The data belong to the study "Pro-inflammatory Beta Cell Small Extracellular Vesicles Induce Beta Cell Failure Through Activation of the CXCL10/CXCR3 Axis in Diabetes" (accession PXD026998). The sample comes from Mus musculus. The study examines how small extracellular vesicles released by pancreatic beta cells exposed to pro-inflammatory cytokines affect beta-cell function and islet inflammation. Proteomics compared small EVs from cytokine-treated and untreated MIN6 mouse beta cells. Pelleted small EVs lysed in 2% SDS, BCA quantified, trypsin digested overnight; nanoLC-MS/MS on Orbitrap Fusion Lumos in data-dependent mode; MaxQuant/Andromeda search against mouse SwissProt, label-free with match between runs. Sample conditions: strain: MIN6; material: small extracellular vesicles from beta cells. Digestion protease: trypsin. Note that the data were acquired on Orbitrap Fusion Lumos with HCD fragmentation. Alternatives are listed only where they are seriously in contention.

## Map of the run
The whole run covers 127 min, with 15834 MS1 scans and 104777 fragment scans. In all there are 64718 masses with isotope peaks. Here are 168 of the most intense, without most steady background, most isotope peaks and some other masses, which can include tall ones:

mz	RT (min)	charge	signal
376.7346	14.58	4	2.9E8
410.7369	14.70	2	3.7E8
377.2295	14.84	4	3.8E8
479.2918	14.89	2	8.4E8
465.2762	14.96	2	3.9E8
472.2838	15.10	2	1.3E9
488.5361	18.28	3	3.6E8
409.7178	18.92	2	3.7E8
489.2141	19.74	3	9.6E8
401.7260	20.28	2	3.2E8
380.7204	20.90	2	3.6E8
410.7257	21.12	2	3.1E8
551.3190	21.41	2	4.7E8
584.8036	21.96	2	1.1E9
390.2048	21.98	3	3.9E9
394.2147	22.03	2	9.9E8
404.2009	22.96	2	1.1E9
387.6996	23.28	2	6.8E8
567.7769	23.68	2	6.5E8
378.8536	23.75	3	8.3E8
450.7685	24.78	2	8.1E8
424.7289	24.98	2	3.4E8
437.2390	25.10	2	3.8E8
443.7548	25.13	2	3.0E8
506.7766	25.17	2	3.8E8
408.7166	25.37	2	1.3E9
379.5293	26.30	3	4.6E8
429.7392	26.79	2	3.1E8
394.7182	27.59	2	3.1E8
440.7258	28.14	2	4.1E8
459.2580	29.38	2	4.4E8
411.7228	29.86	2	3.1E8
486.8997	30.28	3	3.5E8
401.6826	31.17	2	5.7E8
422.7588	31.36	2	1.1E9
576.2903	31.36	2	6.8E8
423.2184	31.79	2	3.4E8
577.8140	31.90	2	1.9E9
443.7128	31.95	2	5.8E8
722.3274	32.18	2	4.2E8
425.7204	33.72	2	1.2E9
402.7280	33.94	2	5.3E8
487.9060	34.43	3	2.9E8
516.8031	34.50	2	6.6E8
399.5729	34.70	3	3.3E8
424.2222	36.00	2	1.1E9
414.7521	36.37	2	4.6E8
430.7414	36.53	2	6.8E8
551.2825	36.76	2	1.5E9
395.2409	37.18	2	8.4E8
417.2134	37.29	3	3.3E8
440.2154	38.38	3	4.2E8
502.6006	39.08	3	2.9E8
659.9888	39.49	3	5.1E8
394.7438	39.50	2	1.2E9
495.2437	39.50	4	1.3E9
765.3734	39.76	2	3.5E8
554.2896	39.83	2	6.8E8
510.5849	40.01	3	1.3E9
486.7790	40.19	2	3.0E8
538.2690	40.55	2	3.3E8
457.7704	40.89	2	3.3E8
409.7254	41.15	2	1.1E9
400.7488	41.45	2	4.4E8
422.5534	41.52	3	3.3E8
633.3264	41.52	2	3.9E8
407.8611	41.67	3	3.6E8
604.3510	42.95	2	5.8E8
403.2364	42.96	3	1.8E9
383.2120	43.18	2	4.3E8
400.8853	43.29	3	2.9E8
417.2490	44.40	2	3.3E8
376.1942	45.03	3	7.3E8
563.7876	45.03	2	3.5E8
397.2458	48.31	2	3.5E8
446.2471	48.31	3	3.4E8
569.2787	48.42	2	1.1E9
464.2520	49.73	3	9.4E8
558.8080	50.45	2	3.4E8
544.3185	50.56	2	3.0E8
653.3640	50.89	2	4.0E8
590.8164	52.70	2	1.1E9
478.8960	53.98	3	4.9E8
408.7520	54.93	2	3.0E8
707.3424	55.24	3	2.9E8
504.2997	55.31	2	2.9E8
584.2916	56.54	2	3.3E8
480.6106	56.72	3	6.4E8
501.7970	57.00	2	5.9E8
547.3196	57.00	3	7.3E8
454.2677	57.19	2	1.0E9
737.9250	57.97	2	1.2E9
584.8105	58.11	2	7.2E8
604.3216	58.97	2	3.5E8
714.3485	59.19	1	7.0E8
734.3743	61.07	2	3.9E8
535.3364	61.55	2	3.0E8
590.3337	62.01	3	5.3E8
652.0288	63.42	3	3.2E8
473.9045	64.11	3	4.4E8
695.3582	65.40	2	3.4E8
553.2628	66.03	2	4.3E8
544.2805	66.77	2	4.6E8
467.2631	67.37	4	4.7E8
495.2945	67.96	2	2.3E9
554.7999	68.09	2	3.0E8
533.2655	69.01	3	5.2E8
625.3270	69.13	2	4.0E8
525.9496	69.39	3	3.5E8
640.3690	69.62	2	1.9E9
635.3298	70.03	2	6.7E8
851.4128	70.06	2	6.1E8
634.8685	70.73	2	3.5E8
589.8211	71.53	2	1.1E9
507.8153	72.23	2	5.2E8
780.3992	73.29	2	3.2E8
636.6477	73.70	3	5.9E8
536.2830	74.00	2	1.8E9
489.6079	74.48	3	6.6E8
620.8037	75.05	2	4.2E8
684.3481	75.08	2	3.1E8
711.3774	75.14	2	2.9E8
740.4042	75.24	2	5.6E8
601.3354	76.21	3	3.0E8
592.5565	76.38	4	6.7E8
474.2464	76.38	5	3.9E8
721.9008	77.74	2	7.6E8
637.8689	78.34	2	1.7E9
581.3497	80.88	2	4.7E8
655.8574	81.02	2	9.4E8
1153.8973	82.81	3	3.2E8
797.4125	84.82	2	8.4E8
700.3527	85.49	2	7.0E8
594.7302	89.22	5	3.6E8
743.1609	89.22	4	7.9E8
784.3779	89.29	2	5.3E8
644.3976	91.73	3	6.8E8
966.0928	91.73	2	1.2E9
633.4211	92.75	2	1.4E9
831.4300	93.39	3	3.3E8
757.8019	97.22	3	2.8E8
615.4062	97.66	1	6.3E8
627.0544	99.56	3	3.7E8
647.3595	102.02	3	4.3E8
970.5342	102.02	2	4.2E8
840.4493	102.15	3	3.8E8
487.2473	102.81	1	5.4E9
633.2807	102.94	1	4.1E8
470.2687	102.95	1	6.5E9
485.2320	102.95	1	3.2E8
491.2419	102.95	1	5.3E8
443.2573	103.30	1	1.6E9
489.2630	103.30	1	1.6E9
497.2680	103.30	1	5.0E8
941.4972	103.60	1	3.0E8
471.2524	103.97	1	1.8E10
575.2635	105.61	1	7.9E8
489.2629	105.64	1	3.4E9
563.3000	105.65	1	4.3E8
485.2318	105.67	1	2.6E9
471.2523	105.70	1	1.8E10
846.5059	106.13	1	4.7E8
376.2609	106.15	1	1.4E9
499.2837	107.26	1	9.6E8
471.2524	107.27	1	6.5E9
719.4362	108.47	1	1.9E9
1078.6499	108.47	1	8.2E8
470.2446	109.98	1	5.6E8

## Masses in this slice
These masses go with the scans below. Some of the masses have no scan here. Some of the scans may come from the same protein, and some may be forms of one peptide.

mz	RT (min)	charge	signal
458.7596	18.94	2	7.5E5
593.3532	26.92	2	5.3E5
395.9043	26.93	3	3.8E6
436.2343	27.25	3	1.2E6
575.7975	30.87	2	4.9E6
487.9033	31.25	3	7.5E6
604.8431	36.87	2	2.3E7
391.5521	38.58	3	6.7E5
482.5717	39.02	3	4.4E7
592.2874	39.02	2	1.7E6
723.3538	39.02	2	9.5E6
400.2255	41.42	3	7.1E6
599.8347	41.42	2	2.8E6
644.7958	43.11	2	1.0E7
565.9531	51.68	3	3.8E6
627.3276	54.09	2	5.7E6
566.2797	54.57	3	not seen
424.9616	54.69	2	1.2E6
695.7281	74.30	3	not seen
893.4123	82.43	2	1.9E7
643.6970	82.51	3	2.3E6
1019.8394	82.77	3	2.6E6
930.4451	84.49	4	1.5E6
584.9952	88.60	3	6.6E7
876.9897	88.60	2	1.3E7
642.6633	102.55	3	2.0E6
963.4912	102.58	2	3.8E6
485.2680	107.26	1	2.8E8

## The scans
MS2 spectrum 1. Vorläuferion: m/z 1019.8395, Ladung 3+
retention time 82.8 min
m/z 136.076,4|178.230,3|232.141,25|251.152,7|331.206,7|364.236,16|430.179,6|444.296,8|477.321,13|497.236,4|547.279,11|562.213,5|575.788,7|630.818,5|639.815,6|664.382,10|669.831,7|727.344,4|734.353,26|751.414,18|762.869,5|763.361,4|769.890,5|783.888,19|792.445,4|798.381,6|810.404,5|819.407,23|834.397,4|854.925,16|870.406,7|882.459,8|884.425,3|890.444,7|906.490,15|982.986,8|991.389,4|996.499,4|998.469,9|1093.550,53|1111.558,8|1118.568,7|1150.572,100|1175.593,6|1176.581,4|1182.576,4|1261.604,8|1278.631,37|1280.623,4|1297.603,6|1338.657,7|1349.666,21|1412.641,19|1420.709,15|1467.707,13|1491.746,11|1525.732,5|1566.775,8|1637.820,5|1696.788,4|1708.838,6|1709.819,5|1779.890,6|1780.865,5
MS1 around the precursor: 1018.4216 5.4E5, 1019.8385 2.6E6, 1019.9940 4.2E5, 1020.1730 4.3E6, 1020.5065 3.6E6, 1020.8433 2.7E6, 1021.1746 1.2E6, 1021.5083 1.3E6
Peak labels: 136.076: imm. Y; 232.141: y(2); 251.152: b(2); 364.236: b(3); 430.179: internal PSMN; 444.296: y(4); 477.321: b(4); 547.279: y(10)++; 562.213: internal PDGYE; 575.788: y(11)++; 630.818: y(12)-H2O++; 639.815: y(12)++; 664.382: y(6); 669.831: b(12)++; 734.353: b(13)++; 751.414: y(7); 783.888: b(14)++; 792.445: b(7); 810.404: b(15)-H2O++; 819.407: b(15)++; 854.925: b(16)++; 882.459: y(8); 890.444: b(17)++; 906.490: b(8); 982.986: b(19)++; 996.499: y(9); 1093.550: y(10); 1118.568: b(10); 1150.572: y(11); 1175.593: b(11); 1261.604: y(12)-NH3; 1278.631: y(12); 1338.657: b(12); 1349.666: y(13); 1420.709: y(14); 1467.707: b(13); 1491.746: y(15); 1566.775: b(14); 1637.820: b(15); 1708.838: b(16); 1779.890: b(17)
Rank 1: IHILPSMNPDGYEVAAAQGPNMSGYLVGR [almost certain]
Source protein: Carboxypeptidase N catalytic chain (Cpn1, Q9JJN5)

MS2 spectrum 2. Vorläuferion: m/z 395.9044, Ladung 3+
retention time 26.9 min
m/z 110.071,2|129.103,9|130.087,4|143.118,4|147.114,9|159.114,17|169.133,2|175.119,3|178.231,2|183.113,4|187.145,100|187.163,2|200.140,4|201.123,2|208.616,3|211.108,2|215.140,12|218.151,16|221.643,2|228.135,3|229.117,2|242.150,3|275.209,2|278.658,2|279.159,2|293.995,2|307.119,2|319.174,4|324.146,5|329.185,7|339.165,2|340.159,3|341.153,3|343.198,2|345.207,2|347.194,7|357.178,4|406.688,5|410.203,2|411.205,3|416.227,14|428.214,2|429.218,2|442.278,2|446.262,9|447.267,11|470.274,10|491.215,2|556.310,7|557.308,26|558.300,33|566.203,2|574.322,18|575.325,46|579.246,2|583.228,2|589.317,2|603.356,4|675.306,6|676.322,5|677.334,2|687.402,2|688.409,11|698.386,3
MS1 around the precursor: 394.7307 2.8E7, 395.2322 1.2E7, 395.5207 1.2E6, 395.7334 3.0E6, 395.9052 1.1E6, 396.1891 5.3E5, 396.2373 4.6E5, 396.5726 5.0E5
Peak labels: 129.103: y(1)-H2O; 130.087: y(1)-NH3; 147.114: y(1); 275.209: y(2); 442.278: a(4); 470.274: b(4); 698.386: b(6)
Rank 1: LRAEIDNVKK [highly likely]
Source protein: Keratin, type II cytoskeletal 5 (KRT5, P13647, Homo sapiens) (or a close relative), a common contaminant

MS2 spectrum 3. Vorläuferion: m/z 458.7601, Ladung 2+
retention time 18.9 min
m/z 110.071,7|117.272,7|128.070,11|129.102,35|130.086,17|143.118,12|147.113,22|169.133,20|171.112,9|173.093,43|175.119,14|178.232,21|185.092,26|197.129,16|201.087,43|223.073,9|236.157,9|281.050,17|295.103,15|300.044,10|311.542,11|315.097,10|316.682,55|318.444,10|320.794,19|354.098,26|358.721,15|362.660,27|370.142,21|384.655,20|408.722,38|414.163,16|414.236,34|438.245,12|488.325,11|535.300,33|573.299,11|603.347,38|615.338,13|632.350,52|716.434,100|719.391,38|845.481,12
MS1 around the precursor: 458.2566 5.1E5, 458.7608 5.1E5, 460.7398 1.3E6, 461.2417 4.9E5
Peak labels: 129.102: y(1)-H2O; 130.086: y(1)-NH3; 147.113: y(1); 173.093: a(2); 201.087: b(2); 358.721: y(6)++; 414.236: y(7)-H2O++; 488.325: y(4); 603.347: y(5); 716.434: y(6); 845.481: y(7)
Rank 1: AEIDNVKK [highly likely]
Source protein: Keratin, type II cytoskeletal 5 (KRT5, P13647, Homo sapiens) (or a close relative), a common contaminant

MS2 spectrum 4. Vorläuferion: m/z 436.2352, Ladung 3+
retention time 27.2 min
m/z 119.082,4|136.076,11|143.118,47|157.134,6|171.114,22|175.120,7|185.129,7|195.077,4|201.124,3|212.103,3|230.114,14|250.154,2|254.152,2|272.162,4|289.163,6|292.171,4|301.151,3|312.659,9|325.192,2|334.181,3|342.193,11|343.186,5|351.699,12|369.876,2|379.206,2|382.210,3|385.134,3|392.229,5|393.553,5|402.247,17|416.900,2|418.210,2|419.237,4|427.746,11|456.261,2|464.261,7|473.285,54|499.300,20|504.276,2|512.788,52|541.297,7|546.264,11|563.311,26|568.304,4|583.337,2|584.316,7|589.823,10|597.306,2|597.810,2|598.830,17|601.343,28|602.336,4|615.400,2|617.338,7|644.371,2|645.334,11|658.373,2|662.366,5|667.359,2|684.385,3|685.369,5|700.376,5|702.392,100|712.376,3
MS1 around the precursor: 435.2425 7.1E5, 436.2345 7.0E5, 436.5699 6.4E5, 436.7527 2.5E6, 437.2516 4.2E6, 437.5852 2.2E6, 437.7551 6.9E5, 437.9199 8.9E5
Peak labels: 136.076: imm. Y; 175.120: y(1); 250.154: y(4)++; 402.247: y(3); 418.210: b(4); 499.300: y(4); 546.264: b(5); 617.338: a(6); 645.334: b(6); 662.366: y(5)
Rank 1: RSSSQVYPVQR [highly likely]
Source protein: Carboxypeptidase N catalytic chain (Cpn1, Q9JJN5)

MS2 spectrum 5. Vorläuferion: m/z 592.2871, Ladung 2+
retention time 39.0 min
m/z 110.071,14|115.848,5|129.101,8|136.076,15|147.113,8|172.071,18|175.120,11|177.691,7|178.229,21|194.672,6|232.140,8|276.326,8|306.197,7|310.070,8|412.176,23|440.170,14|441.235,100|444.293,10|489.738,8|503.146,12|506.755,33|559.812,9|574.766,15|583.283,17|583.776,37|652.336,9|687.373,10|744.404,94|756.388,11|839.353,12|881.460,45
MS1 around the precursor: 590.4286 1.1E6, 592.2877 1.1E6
Peak labels: 110.071: imm. H; 172.071: b(2); 175.120: y(1); 232.140: y(2); 412.176: a(4); 440.170: b(4); 441.235: y(8)++; 444.293: y(4); 506.755: y(9)++; 583.283: parent-H2O++; 583.776: parent-NH3++; 687.373: y(6); 744.404: y(7); 839.353: b(8); 881.460: y(8)
Rank 1: GNMHGNEVLGR [almost certain]
Source protein: Carboxypeptidase N catalytic chain (Cpn1, Q9JJN5)

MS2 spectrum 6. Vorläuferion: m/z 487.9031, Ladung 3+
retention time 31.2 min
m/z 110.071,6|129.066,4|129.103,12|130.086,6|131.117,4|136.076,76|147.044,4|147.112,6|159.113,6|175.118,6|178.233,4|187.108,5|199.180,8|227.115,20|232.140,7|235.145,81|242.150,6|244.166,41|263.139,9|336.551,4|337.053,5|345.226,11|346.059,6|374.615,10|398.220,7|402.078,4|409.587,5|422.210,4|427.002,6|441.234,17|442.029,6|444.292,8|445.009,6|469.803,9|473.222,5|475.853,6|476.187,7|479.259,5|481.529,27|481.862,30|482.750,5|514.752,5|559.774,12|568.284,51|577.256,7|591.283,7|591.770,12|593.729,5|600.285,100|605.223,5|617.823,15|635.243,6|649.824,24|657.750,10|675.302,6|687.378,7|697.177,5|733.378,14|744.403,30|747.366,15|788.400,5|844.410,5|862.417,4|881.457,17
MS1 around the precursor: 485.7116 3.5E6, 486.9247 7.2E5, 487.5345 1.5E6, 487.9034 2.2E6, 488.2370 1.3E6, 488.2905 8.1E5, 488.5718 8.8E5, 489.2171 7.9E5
Relative to scan 5, this peptide measures about 278.13 Da heavier. Recurring here: that scan's y(1), y(2), y(4), y(6), y(7), y(8) and y(8)++.
Peak labels: 110.071: imm. H; 136.076: imm. Y; 175.118: y(1); 232.140: y(2); 235.145: a(2); 263.139: b(2); 345.226: y(3); 441.234: y(8)++; 444.292: y(4); 482.750: y(9)-CH4SO++; 514.752: y(9)++; 568.284: y(11)-CH4SO++; 591.283: y(11)-H2O++; 591.770: y(11)-NH3++; 600.285: y(11)++; 617.823: y(12)-CH4SO++; 649.824: y(12)++; 687.378: y(6); 744.403: y(7); 881.457: y(8)
Rank 1: YVGNM(+15.99)HGNEVLGR [almost certain]
Source protein: Carboxypeptidase N catalytic chain (Cpn1, Q9JJN5)

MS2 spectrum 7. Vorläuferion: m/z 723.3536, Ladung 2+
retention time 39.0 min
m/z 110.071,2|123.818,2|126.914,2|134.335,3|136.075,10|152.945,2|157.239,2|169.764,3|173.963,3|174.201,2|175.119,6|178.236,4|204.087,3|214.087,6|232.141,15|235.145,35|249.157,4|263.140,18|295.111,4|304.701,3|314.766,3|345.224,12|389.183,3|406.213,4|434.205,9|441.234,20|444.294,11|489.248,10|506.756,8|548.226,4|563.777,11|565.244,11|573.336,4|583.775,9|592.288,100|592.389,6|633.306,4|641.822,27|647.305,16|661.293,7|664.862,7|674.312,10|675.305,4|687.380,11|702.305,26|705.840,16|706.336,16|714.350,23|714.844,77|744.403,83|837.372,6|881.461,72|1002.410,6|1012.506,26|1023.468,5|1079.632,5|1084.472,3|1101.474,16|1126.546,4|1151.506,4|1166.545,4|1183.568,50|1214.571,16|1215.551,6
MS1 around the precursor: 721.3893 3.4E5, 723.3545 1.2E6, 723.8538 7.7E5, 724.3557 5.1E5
Relative to scan 6, this peptide measures about 15.99 Da lighter. The peaks in common include that scan's y(1), y(2), y(3), y(4), y(6), y(7), y(8) and y(8)++. Moved by the same mass, divided by the ion's charge: that scan's y(9)++ to 506.756, y(11)++ to 592.288, y(12)++ to 641.822.
Peak labels: 110.071: imm. H; 136.075: imm. Y; 175.119: y(1); 232.141: y(2); 235.145: a(2); 263.140: b(2); 345.224: y(3); 434.205: b(4); 441.234: y(8)++; 444.294: y(4); 506.756: y(9)++; 563.777: y(10)++; 565.244: b(5); 573.336: y(5); 583.775: y(11)-NH3++; 592.288: y(11)++; 633.306: y(12)-NH3++; 641.822: y(12)++; 674.312: a(6); 687.380: y(6); 702.305: b(6); 714.350: parent-H2O++; 714.844: parent-NH3++; 744.403: y(7); 881.461: y(8); 1002.410: b(9); 1012.506: y(9); 1101.474: b(10); 1126.546: y(10); 1166.545: y(11)-NH3; 1183.568: y(11); 1214.571: b(11)
Rank 1: YVGNMHGNEVLGR [almost certain]
Source protein: Carboxypeptidase N catalytic chain (Cpn1, Q9JJN5)

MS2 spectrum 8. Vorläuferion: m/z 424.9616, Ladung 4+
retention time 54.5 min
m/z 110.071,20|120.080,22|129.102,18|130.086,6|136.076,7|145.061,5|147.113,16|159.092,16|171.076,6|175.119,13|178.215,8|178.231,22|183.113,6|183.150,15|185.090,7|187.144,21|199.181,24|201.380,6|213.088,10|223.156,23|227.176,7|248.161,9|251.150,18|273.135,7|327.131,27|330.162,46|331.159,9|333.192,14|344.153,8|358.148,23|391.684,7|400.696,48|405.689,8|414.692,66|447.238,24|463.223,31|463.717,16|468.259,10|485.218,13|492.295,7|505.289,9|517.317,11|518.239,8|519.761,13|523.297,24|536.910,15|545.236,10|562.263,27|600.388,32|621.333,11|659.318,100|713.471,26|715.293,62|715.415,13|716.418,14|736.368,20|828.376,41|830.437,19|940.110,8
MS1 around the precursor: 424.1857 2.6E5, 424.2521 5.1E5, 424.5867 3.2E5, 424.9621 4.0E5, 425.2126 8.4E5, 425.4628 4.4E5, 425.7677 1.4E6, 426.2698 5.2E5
Peak labels: 110.071: imm. H; 129.102: y(1)-H2O; 130.086: y(1)-NH3; 145.061: a(2); 147.113: y(1); 159.092: imm. W; 213.088: internal PD; 223.156: internal HL-CO; 251.150: internal HL; 327.131: b(4); 330.162: y(5)++; 333.192: y(2); 358.148: b(7)++; 405.689: b(8)-H2O++; 414.692: b(8)++; 447.238: y(3); 463.223: b(9)++; 519.761: b(10)++; 545.236: y(4)-NH3; 562.263: y(4); 659.318: y(5); 715.293: b(7); 828.376: b(8)
Rank 1: N(+0.98)GGPNHHLPLPDNWK [more likely than not]; NGGPN(+0.98)HHLPLPDNWK [less likely]
Same sequence; the site is what is uncertain.
Source protein: Carboxypeptidase N catalytic chain (Cpn1, Q9JJN5)

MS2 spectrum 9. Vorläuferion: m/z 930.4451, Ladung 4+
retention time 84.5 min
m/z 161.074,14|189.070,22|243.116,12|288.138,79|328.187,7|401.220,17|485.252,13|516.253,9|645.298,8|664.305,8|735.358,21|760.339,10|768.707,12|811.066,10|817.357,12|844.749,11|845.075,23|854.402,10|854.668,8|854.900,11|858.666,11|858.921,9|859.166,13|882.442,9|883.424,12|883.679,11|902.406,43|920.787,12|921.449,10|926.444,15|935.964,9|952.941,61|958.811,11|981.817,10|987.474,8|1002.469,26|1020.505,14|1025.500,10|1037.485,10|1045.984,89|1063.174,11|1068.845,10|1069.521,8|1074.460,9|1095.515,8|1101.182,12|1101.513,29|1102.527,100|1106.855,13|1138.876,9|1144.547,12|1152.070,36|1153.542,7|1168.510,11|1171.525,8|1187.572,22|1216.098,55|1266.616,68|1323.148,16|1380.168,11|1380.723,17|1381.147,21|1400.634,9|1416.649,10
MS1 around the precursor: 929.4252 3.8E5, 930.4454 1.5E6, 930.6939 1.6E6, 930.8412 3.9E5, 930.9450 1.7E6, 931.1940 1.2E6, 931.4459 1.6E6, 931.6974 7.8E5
Peak labels: 161.074: a(2); 189.070: b(2); 288.138: b(3); 328.187: internal VLD; 401.220: b(4); 485.252: y(3); 516.253: b(5); 645.298: b(6); 735.358: y(20)+++; 760.339: y(13)++; 811.066: y(23)+++; 817.357: y(14)++; 844.749: y(24)+++; 858.666: y(32)++++; 858.921: y(32)++++ isotope; 859.166: y(32)++++ 2nd isotope; 882.442: y(25)+++; 883.424: y(33)++++; 883.679: y(33)++++ isotope; 902.406: y(16)++; 952.941: y(17)++; 987.474: y(28)+++; 1002.469: y(18)++; 1025.500: y(29)+++; 1037.485: y(19)-NH3++; 1045.984: y(19)++; 1074.460: b(10); 1102.527: y(20)++; 1106.855: y(31)+++; 1144.547: y(32)+++; 1152.070: y(21)++; 1168.510: y(10); 1187.572: y(22)++; 1216.098: y(23)++; 1266.616: y(24)++; 1323.148: y(25)++; 1380.168: y(26)++; 1416.649: b(14)
Rank 1: GMVLDENSNNLTGAVISVTGINHDVTSGEHGDYFR [almost certain]
Source protein: Carboxypeptidase N catalytic chain (Cpn1, Q9JJN5)

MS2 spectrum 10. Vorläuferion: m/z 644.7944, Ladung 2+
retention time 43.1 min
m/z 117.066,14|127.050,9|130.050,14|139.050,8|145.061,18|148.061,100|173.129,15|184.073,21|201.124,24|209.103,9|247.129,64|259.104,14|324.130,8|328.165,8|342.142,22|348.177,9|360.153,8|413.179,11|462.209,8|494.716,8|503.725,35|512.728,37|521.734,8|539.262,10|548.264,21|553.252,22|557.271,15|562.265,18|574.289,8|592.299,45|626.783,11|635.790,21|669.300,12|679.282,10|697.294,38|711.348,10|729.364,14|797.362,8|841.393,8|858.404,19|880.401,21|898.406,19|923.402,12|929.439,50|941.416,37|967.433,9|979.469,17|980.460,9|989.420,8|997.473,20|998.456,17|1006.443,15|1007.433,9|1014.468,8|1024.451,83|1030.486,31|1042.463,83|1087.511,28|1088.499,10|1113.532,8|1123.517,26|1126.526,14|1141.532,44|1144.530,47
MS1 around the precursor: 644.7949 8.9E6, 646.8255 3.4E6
Peak labels: 117.066: a(2); 127.050: b(2)-H2O; 130.050: y(1)-H2O; 145.061: b(2); 148.061: y(1); 173.129: internal TV-CO; 184.073: b(3)-H2O; 201.124: internal TV; 247.129: y(2); 259.104: b(4); 342.142: b(5)-H2O; 348.177: y(3); 360.153: b(5); 413.179: b(6)-H2O; 462.209: b(10)-H2O++; 512.728: b(11)-H2O++; 521.734: b(11)++; 562.265: b(12)-H2O++; 574.289: y(5)-H2O; 592.299: y(5); 635.790: parent-H2O++; 669.300: a(8); 679.282: b(8)-H2O; 697.294: b(8); 711.348: y(6)-H2O; 729.364: y(6); 858.404: y(7); 923.402: b(10)-H2O; 929.439: y(8); 941.416: b(10); 1014.468: a(11); 1024.451: b(11)-H2O; 1030.486: y(9); 1042.463: b(11); 1087.511: y(10); 1113.532: a(12); 1123.517: b(12)-H2O; 1126.526: y(11)-H2O; 1141.532: b(12); 1144.530: y(11)
Rank 1: GSGGTAEHPFTVE [almost certain]

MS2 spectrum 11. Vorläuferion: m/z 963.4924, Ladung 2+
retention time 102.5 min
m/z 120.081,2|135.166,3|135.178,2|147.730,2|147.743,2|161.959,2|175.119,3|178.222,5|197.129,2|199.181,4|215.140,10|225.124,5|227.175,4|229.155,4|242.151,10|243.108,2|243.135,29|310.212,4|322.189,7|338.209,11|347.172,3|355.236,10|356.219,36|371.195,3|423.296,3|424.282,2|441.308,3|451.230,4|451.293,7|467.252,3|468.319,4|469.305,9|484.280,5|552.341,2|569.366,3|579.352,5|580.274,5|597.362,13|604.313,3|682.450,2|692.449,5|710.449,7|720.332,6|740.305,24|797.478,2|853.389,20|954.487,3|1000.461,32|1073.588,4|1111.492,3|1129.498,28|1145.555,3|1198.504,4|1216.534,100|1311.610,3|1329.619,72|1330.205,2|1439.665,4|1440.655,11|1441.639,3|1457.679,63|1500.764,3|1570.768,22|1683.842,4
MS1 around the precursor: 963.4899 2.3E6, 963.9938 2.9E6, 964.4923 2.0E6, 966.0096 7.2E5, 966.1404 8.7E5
Peak labels: 120.081: imm. F; 175.119: y(1); 199.181: internal LL-CO; 215.140: a(2); 225.124: b(2)-H2O; 227.175: internal LL; 242.151: internal LQ; 243.135: b(2); 322.189: y(2); 338.209: b(3)-H2O; 355.236: internal LLQ; 356.219: b(3); 441.308: a(4); 451.230: y(3); 451.293: b(4)-H2O; 468.319: internal LLLQ; 469.305: b(4); 569.366: a(5); 579.352: b(5)-H2O; 580.274: y(4); 597.362: b(5); 682.450: a(6); 710.449: b(6); 720.332: y(11)-H2O++; 740.305: y(5); 797.478: b(7); 853.389: y(6); 954.487: parent-H2O++; 1000.461: y(7); 1073.588: b(9); 1111.492: y(8)-H2O; 1129.498: y(8); 1216.534: y(9); 1311.610: y(10)-H2O; 1329.619: y(10); 1439.665: y(11)-H2O; 1440.655: y(11)-NH3; 1457.679: y(11); 1570.768: y(12); 1683.842: y(13)
Rank 1: ELLLQLSEFLC(+57.02)EEFR [almost certain]
Source protein: Carboxypeptidase N catalytic chain (Cpn1, Q9JJN5)

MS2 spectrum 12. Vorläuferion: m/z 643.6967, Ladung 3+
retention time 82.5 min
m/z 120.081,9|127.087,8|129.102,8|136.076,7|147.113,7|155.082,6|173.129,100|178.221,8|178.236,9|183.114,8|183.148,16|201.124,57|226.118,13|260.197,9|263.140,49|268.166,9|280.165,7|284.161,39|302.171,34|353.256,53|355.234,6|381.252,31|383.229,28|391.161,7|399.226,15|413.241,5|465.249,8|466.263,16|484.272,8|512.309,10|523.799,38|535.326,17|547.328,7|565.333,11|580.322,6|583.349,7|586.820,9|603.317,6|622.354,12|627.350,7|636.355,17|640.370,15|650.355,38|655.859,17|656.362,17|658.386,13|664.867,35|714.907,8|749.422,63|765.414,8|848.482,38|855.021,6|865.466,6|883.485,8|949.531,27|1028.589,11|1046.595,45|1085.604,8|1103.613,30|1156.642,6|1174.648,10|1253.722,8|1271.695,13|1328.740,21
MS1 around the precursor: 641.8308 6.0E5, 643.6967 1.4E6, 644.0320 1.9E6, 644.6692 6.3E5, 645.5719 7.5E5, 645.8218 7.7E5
Peak labels: 120.081: imm. F; 127.087: internal GP-CO; 129.102: y(1)-H2O; 147.113: y(1); 155.082: internal GP; 173.129: a(2); 183.114: b(2)-H2O; 201.124: b(2); 226.118: internal GPA; 260.197: y(2); 268.166: y(4)++; 284.161: b(3)-H2O; 302.171: b(3); 383.229: b(4)-H2O; 391.161: internal DFQ; 466.263: y(8)-H2O++; 484.272: b(5)-H2O; 523.799: y(9)++; 535.326: y(4); 583.349: b(6)-H2O; 627.350: y(12)-H2O++; 636.355: y(12)++; 640.370: b(7)-H2O; 650.355: y(5); 655.859: y(13)-H2O++; 656.362: y(13)-NH3++; 658.386: b(7); 664.867: y(13)++; 749.422: y(6); 848.482: y(7); 883.485: b(10); 949.531: y(8); 1028.589: y(9)-H2O; 1046.595: y(9); 1085.604: y(10)-H2O; 1103.613: y(10); 1156.642: y(11)-H2O; 1174.648: y(11); 1271.695: y(12); 1328.740: y(13)
Rank 1: TVTVTVGPAGPTVVDFQLK [almost certain]
Source protein: Carboxypeptidase N catalytic chain (Cpn1, Q9JJN5)

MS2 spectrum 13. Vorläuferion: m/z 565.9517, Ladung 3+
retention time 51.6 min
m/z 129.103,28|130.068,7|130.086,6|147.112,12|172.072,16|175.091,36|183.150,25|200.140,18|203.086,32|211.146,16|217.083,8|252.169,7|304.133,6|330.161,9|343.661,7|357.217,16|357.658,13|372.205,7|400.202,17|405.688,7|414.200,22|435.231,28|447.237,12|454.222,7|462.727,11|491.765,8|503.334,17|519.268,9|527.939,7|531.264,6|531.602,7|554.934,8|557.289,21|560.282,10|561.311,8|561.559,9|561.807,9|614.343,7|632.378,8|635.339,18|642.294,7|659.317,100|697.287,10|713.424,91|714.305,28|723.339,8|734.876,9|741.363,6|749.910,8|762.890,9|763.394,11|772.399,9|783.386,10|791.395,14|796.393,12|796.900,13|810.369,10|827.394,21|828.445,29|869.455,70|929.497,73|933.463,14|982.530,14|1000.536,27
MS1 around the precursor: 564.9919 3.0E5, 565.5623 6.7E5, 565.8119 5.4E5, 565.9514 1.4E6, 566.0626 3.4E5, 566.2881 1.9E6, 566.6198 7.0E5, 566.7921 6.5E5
Peak labels: 129.103: y(1)-H2O; 130.086: y(1)-NH3; 147.112: y(1); 172.072: b(2); 183.150: internal LP-CO; 211.146: internal LP; 330.161: y(5)++; 357.658: b(7)++; 405.688: b(8)-NH3++; 414.200: b(8)++; 435.231: y(7)++; 447.237: y(3); 462.727: b(9)++; 491.765: y(8)++; 519.268: b(10)++; 527.939: y(14)+++; 560.282: parent-NH3+++; 642.294: y(5)-NH3; 659.317: y(5); 697.287: b(7)-NH3; 714.305: b(7); 762.890: y(13)++; 763.394: y(13)++ isotope; 772.399: y(6); 791.395: y(14)++; 810.369: b(8)-NH3; 827.394: b(8); 869.455: y(7); 982.530: y(8)
Rank 1: NGGPNHHLPLPDNWK [almost certain]
Source protein: Carboxypeptidase N catalytic chain (Cpn1, Q9JJN5)
Probably mixed in: MATDPENIIK (2+, m/z 566.29): 203.086: b(2); 304.133: b(3); 713.424: y(6); 828.445: y(7); 929.497: y(8); 1000.536: y(9)

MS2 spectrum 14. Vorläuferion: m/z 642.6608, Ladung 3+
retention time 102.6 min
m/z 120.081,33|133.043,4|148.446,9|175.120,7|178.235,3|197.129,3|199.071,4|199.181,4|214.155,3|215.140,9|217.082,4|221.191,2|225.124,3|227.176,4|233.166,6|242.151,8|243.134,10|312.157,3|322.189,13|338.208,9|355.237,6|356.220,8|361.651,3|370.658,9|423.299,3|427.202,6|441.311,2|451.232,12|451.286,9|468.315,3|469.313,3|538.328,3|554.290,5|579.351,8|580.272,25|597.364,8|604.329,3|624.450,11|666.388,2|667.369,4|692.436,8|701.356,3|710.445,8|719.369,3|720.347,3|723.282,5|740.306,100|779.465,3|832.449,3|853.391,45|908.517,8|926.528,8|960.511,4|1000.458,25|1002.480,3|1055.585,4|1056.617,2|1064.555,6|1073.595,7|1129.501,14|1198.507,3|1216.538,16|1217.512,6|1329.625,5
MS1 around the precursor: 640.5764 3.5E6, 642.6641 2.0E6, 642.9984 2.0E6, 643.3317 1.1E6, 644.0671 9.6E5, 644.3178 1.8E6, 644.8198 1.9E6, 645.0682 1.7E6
Same neutral mass as scan 11, at another charge and at about the same time. The peaks in common include scan 11's y(3), y(4), y(5), y(6), y(7), y(8), y(9) and y(10).
Peak labels: 120.081: imm. F; 133.043: imm. C(cam); 175.120: y(1); 199.071: internal SE-H2O; 199.181: internal LL-CO; 214.155: internal LQ-CO; 215.140: a(2); 217.082: internal SE; 225.124: b(2)-H2O; 227.176: internal LL; 242.151: internal LQ; 243.134: b(2); 322.189: y(2); 338.208: b(3)-H2O; 355.237: internal LLQ; 356.220: b(3); 361.651: y(5)-H2O++; 370.658: y(5)++; 427.202: y(6)++; 451.232: y(3); 579.351: b(5)-H2O; 580.272: y(4); 597.364: b(5); 692.436: b(6)-H2O; 710.445: b(6); 720.347: y(11)-H2O++; 723.282: y(5)-NH3; 740.306: y(5); 779.465: b(7)-H2O; 853.391: y(6); 908.517: b(8)-H2O; 926.528: b(8); 1000.458: y(7); 1055.585: b(9)-H2O; 1073.595: b(9); 1129.501: y(8); 1216.538: y(9); 1329.625: y(10)
Rank 1: ELLLQLSEFLC(+57.02)EEFR [almost certain]
Source protein: Carboxypeptidase N catalytic chain (Cpn1, Q9JJN5)

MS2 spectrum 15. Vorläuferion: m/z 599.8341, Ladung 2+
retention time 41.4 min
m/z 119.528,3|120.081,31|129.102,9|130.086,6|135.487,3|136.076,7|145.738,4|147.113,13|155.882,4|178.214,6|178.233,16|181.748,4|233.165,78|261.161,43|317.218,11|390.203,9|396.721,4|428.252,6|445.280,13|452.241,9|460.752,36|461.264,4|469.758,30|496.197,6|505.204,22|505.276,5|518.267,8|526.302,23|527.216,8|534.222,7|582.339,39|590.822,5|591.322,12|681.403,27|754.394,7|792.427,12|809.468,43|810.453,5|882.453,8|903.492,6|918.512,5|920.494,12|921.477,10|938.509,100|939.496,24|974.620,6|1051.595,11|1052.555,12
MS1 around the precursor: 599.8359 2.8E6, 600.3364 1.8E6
Peak labels: 120.081: imm. F; 129.102: y(1)-H2O; 130.086: y(1)-NH3; 147.113: y(1); 233.165: a(2); 261.161: b(2); 317.218: y(3); 390.203: b(3); 396.721: y(7)-NH3++; 428.252: y(4)-NH3; 445.280: y(4); 460.752: y(8)-H2O++; 469.758: y(8)++; 518.267: b(4); 526.302: y(9)++; 582.339: y(5); 591.322: parent-NH3++; 681.403: y(6); 754.394: b(6); 809.468: y(7); 882.453: b(7); 920.494: y(8)-H2O; 921.477: y(8)-NH3; 938.509: y(8); 1051.595: y(9); 1052.555: b(9)
Rank 1: FLEQVHQGIK [almost certain]
Source protein: Carboxypeptidase N catalytic chain (Cpn1, Q9JJN5)

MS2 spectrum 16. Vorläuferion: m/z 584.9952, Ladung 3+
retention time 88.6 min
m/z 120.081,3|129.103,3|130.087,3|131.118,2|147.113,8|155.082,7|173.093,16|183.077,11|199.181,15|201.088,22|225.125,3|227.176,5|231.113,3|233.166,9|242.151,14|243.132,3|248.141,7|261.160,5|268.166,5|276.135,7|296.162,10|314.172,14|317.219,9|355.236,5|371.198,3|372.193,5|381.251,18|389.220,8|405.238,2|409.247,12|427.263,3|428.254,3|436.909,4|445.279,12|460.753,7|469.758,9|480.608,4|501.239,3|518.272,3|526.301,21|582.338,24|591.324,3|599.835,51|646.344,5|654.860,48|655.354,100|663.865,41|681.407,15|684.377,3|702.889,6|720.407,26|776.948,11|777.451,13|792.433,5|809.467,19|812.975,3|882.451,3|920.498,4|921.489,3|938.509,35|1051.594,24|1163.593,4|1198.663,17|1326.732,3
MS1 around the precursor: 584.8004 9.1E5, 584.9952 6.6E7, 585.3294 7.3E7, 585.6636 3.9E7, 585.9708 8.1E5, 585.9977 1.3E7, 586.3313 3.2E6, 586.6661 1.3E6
Relative to scan 15, the neutral mass is about 554.31 Da heavier. The peaks in common include scan 15's y(4), y(5), y(6), y(7), y(8), y(8)++, y(9) and y(9)++.
Peak labels: 120.081: imm. F; 129.103: y(1)-H2O; 130.087: y(1)-NH3; 147.113: y(1); 173.093: a(2); 183.077: b(2)-H2O; 199.181: internal LI-CO; 201.088: b(2); 227.176: internal LI; 233.166: internal FL-CO; 242.151: internal IQ; 248.141: internal QF-CO; 261.160: internal FL; 276.135: internal QF; 296.162: b(3)-H2O; 314.172: b(3); 317.219: y(3); 355.236: internal LIQ; 389.220: internal IQF; 405.238: y(7)++; 409.247: b(4)-H2O; 428.254: y(4)-NH3; 445.279: y(4); 460.753: y(8)-H2O++; 469.758: y(8)++; 480.608: y(12)+++; 526.301: y(9)++; 582.338: y(5); 591.324: y(10)-NH3++; 599.835: y(10)++; 646.344: b(11)-NH3++; 654.860: b(11)++; 655.354: y(11)-NH3++; 663.865: y(11)++; 681.407: y(6); 684.377: b(6)-H2O; 720.407: y(12)++; 776.948: y(13)++; 777.451: y(13)++ isotope; 792.433: y(7)-NH3; 809.467: y(7); 920.498: y(8)-H2O; 921.489: y(8)-NH3; 938.509: y(8); 1051.594: y(9); 1198.663: y(10); 1326.732: y(11)
Rank 1: EALIQFLEQVHQGIK [almost certain]
Source protein: Carboxypeptidase N catalytic chain (Cpn1, Q9JJN5)

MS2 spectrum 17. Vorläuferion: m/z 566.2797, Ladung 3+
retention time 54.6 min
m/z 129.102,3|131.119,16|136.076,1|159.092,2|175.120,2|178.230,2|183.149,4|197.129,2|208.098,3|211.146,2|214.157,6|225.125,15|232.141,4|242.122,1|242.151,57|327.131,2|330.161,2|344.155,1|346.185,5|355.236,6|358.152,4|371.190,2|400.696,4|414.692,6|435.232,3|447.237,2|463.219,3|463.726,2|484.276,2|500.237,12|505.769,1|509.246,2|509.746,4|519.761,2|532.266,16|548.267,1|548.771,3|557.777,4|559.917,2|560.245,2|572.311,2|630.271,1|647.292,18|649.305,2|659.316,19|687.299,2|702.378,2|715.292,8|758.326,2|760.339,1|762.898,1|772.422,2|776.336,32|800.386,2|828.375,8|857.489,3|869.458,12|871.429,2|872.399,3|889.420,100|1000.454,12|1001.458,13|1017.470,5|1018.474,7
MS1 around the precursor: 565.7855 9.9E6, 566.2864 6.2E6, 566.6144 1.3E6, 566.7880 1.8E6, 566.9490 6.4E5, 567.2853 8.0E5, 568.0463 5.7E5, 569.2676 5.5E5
Compared with scan 13, the neutral mass is about 0.98 Da heavier. The peaks in common include scan 13's y(3), y(5), y(5)++, y(7), y(7)++ and y(13)++. Moved by the same mass, divided by the ion's charge: scan 13's b(7) to 715.292, b(7)++ to 358.152, b(8) to 828.375, b(8)++ to 414.692, b(9)++ to 463.219.
Peak labels: 129.102: y(1)-H2O; 159.092: imm. W; 327.131: b(4); 330.161: y(5)++; 358.152: b(7)++; 414.692: b(8)++; 435.232: y(7)++; 447.237: y(3); 463.219: b(9)++; 519.761: b(10)++; 659.316: y(5); 687.299: a(7); 715.292: b(7); 762.898: y(13)++; 800.386: a(8); 828.375: b(8); 869.458: y(7)
Rank 1: N(+0.98)GGPNHHLPLPDNWK [almost certain]
Source protein: Carboxypeptidase N catalytic chain (Cpn1, Q9JJN5)

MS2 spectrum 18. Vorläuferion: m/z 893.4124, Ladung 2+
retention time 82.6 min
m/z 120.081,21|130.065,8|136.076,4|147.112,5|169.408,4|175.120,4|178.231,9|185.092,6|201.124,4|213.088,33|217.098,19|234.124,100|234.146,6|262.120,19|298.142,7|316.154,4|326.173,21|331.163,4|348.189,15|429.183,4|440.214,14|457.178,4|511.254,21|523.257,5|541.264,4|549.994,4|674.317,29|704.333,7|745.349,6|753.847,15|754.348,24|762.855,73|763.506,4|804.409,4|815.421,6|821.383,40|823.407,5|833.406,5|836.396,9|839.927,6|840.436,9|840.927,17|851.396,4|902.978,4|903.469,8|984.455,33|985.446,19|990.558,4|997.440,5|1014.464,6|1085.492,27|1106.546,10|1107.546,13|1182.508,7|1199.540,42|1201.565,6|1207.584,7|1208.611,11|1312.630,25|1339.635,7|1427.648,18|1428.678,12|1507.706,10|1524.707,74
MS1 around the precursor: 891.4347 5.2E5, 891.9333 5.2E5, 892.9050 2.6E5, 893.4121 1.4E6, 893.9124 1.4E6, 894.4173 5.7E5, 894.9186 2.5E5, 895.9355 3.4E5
Peak labels: 120.081: imm. F; 136.076: imm. Y; 147.112: y(1); 185.092: internal PD-CO; 213.088: internal PD; 234.124: a(2); 234.146: y(2); 262.120: b(2); 326.173: internal PDL; 331.163: y(3)-NH3; 348.189: y(3); 440.214: internal PDLN; 457.178: b(4)-NH3; 511.254: y(4); 541.264: internal PDLNT; 674.317: y(5); 704.333: internal PDLNTY; 753.847: y(12)-H2O++; 754.348: y(12)-NH3++; 762.855: y(12)++; 821.383: y(6); 836.396: y(13)++; 984.455: y(7); 1085.492: y(8); 1182.508: y(9)-NH3; 1199.540: y(9); 1312.630: y(10); 1427.648: y(11); 1524.707: y(12)
Rank 1: NFPDLNTYFYYNSK [almost certain]
Source protein: Carboxypeptidase N catalytic chain (Cpn1, Q9JJN5)

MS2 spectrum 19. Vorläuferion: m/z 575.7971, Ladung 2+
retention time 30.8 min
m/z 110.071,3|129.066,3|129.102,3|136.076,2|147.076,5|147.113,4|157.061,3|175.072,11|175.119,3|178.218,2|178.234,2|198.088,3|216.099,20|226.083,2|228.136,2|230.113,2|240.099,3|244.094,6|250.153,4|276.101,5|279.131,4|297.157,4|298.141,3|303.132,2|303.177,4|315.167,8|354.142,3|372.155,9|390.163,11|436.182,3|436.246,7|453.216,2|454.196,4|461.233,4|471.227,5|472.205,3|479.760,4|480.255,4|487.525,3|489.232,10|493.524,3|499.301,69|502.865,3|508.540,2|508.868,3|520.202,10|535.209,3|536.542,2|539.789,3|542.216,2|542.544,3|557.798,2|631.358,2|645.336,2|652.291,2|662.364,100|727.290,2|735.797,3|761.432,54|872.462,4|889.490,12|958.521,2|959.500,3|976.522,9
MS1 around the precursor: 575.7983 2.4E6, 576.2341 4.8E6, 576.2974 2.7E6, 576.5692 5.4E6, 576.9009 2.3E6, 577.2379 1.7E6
Relative to scan 4, the neutral mass is about 156.10 Da lighter. Recurring here: that scan's y(1), y(4) and y(5). Shifted by that mass: scan 4's b(5) to 390.163 (b(4) here), b(6) to 489.232 (b(5) here).
Peak labels: 136.076: imm. Y; 147.076: a(2); 157.061: b(2)-H2O; 175.072: b(2); 175.119: y(1); 198.088: internal SQ-H2O; 216.099: internal SQ; 228.136: internal QV; 244.094: b(3)-H2O; 297.157: internal SQV-H2O; 303.132: internal SSQ; 303.177: y(2); 315.167: internal SQV; 372.155: b(4)-H2O; 390.163: b(4); 461.233: a(5); 472.205: b(5)-NH3; 479.760: y(8)-H2O++; 480.255: y(8)-NH3++; 489.232: b(5); 499.301: y(4); 645.336: y(5)-NH3; 652.291: b(6); 662.364: y(5); 761.432: y(6); 872.462: y(7)-NH3; 889.490: y(7); 958.521: y(8)-H2O; 959.500: y(8)-NH3; 976.522: y(8)
Rank 1: SSSQVYPVQR [almost certain]
Source protein: Carboxypeptidase N catalytic chain (Cpn1, Q9JJN5)

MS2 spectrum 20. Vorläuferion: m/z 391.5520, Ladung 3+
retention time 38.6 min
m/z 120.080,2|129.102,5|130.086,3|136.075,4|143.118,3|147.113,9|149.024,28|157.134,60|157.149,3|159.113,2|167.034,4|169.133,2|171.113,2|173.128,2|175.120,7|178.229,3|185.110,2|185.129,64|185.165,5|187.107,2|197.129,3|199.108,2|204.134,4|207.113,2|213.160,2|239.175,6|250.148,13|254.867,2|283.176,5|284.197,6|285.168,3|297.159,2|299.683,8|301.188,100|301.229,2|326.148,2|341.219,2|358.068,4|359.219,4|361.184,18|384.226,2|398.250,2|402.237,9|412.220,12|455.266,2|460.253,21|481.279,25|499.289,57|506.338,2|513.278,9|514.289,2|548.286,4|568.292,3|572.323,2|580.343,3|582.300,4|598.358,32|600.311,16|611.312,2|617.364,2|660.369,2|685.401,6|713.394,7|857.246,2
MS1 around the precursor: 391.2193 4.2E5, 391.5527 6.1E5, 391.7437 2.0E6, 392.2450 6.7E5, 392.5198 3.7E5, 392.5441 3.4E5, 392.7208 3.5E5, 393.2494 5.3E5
Peak labels: 175.120: y(1); 285.168: b(2); 361.184: y(3); 398.250: b(3); 460.253: y(4); 513.278: b(4); 582.300: b(5)-H2O; 600.311: b(5); 660.369: y(6); 685.401: a(6); 713.394: b(6)
Rank 1: RQLDSIVGER [highly likely]
Source protein: Keratin, type II cytoskeletal 5 (KRT5, P13647, Homo sapiens) (or a close relative), a common contaminant

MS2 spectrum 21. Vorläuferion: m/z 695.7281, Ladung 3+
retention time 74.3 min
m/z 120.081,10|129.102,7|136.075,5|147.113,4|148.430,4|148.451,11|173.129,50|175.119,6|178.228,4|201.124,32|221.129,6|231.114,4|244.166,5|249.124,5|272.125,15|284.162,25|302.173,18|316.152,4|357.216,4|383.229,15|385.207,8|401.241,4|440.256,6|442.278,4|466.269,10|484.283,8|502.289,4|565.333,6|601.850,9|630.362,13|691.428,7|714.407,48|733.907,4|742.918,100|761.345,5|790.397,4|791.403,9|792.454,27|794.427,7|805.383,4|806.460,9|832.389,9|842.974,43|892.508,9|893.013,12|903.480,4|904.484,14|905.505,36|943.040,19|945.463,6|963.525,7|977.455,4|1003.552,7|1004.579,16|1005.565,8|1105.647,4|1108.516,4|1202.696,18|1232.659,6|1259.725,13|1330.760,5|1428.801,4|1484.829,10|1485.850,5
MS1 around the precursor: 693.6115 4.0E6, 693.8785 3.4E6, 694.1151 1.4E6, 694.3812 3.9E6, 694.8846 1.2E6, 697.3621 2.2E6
Compared with scan 12, the neutral mass is about 156.09 Da heavier. The peaks in common include scan 12's b(2) and b(3). Shifted by that mass, divided by the ion's charge: that scan's y(4) to 691.428 (y(5) here), y(5) to 806.460 (y(6) here), y(8) to 1105.647 (y(9) here), y(9) to 1202.696 (y(10) here), y(9)++ to 601.850 (y(10)++ here).
Peak labels: 120.081: imm. F; 173.129: a(2); 175.119: y(1); 201.124: b(2); 284.162: b(3)-H2O; 302.173: b(3); 357.216: internal VTVG; 383.229: b(4)-H2O; 401.241: b(4); 484.283: b(5)-H2O; 502.289: b(5); 601.850: y(10)++; 630.362: y(11)++; 691.428: y(5); 714.407: y(13)++; 733.907: y(14)-H2O++; 742.918: y(14)++; 792.454: y(15)++; 806.460: y(6); 842.974: y(16)++; 892.508: y(17)++; 893.013: y(17)++ isotope; 943.040: y(18)++; 1105.647: y(9); 1202.696: y(10); 1259.725: y(11); 1330.760: y(12); 1484.829: y(14)
Rank 1: TVTVTVGPAGPTVVDFQLKR [almost certain]
Source protein: Carboxypeptidase N catalytic chain (Cpn1, Q9JJN5)

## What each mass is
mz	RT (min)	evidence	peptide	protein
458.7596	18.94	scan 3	AEIDNVKK	KRT5 of Homo sapiens (or a close relative), a contaminant
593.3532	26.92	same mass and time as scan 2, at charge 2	LRAEIDNVKK	KRT5 of Homo sapiens (or a close relative), a contaminant
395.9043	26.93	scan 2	LRAEIDNVKK	KRT5 of Homo sapiens (or a close relative), a contaminant
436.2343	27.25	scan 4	RSSSQVYPVQR	Cpn1
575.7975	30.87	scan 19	SSSQVYPVQR	Cpn1
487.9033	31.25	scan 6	YVGNM(+15.99)HGNEVLGR	Cpn1
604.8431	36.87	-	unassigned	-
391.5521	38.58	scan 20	RQLDSIVGER	KRT5 of Homo sapiens (or a close relative), a contaminant
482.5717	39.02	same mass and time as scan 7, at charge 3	YVGNMHGNEVLGR	Cpn1
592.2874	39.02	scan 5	GNMHGNEVLGR	Cpn1
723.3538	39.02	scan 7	YVGNMHGNEVLGR	Cpn1
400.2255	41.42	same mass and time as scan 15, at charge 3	FLEQVHQGIK	Cpn1
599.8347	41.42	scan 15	FLEQVHQGIK	Cpn1
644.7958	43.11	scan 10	GSGGTAEHPFTVE	-
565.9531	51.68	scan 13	NGGPNHHLPLPDNWK	Cpn1
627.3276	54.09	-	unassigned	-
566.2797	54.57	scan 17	N(+0.98)GGPNHHLPLPDNWK	Cpn1
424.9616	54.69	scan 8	N(+0.98)GGPNHHLPLPDNWK (site uncertain)	Cpn1
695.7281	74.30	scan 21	TVTVTVGPAGPTVVDFQLKR	Cpn1
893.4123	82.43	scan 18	NFPDLNTYFYYNSK	Cpn1
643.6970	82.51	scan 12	TVTVTVGPAGPTVVDFQLK	Cpn1
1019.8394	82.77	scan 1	IHILPSMNPDGYEVAAAQGPNMSGYLVGR	Cpn1
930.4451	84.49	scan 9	GMVLDENSNNLTGAVISVTGINHDVTSGEHGDYFR	Cpn1
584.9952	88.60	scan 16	EALIQFLEQVHQGIK	Cpn1
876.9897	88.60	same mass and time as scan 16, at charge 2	EALIQFLEQVHQGIK	Cpn1
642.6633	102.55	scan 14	ELLLQLSEFLC(+57.02)EEFR	Cpn1
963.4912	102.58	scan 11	ELLLQLSEFLC(+57.02)EEFR	Cpn1
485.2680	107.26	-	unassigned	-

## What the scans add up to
- Scans 1, 4, 5, 6, 7, 8, 9, 11, 12, 13, 14, 15, 16, 17, 18, 19 and 21: 13 peptides of Carboxypeptidase N catalytic chain (Cpn1, Q9JJN5). These scans cover residues 81-108, 123-151, 162-190, 329-378 and 398-427 of its 457 residues.
- Scans 2, 3 and 20: 3 peptides of Keratin, type II cytoskeletal 5 (KRT5, P13647, Homo sapiens), a common contaminant. These scans cover residues 228-237 and 396-405 of its 590 residues.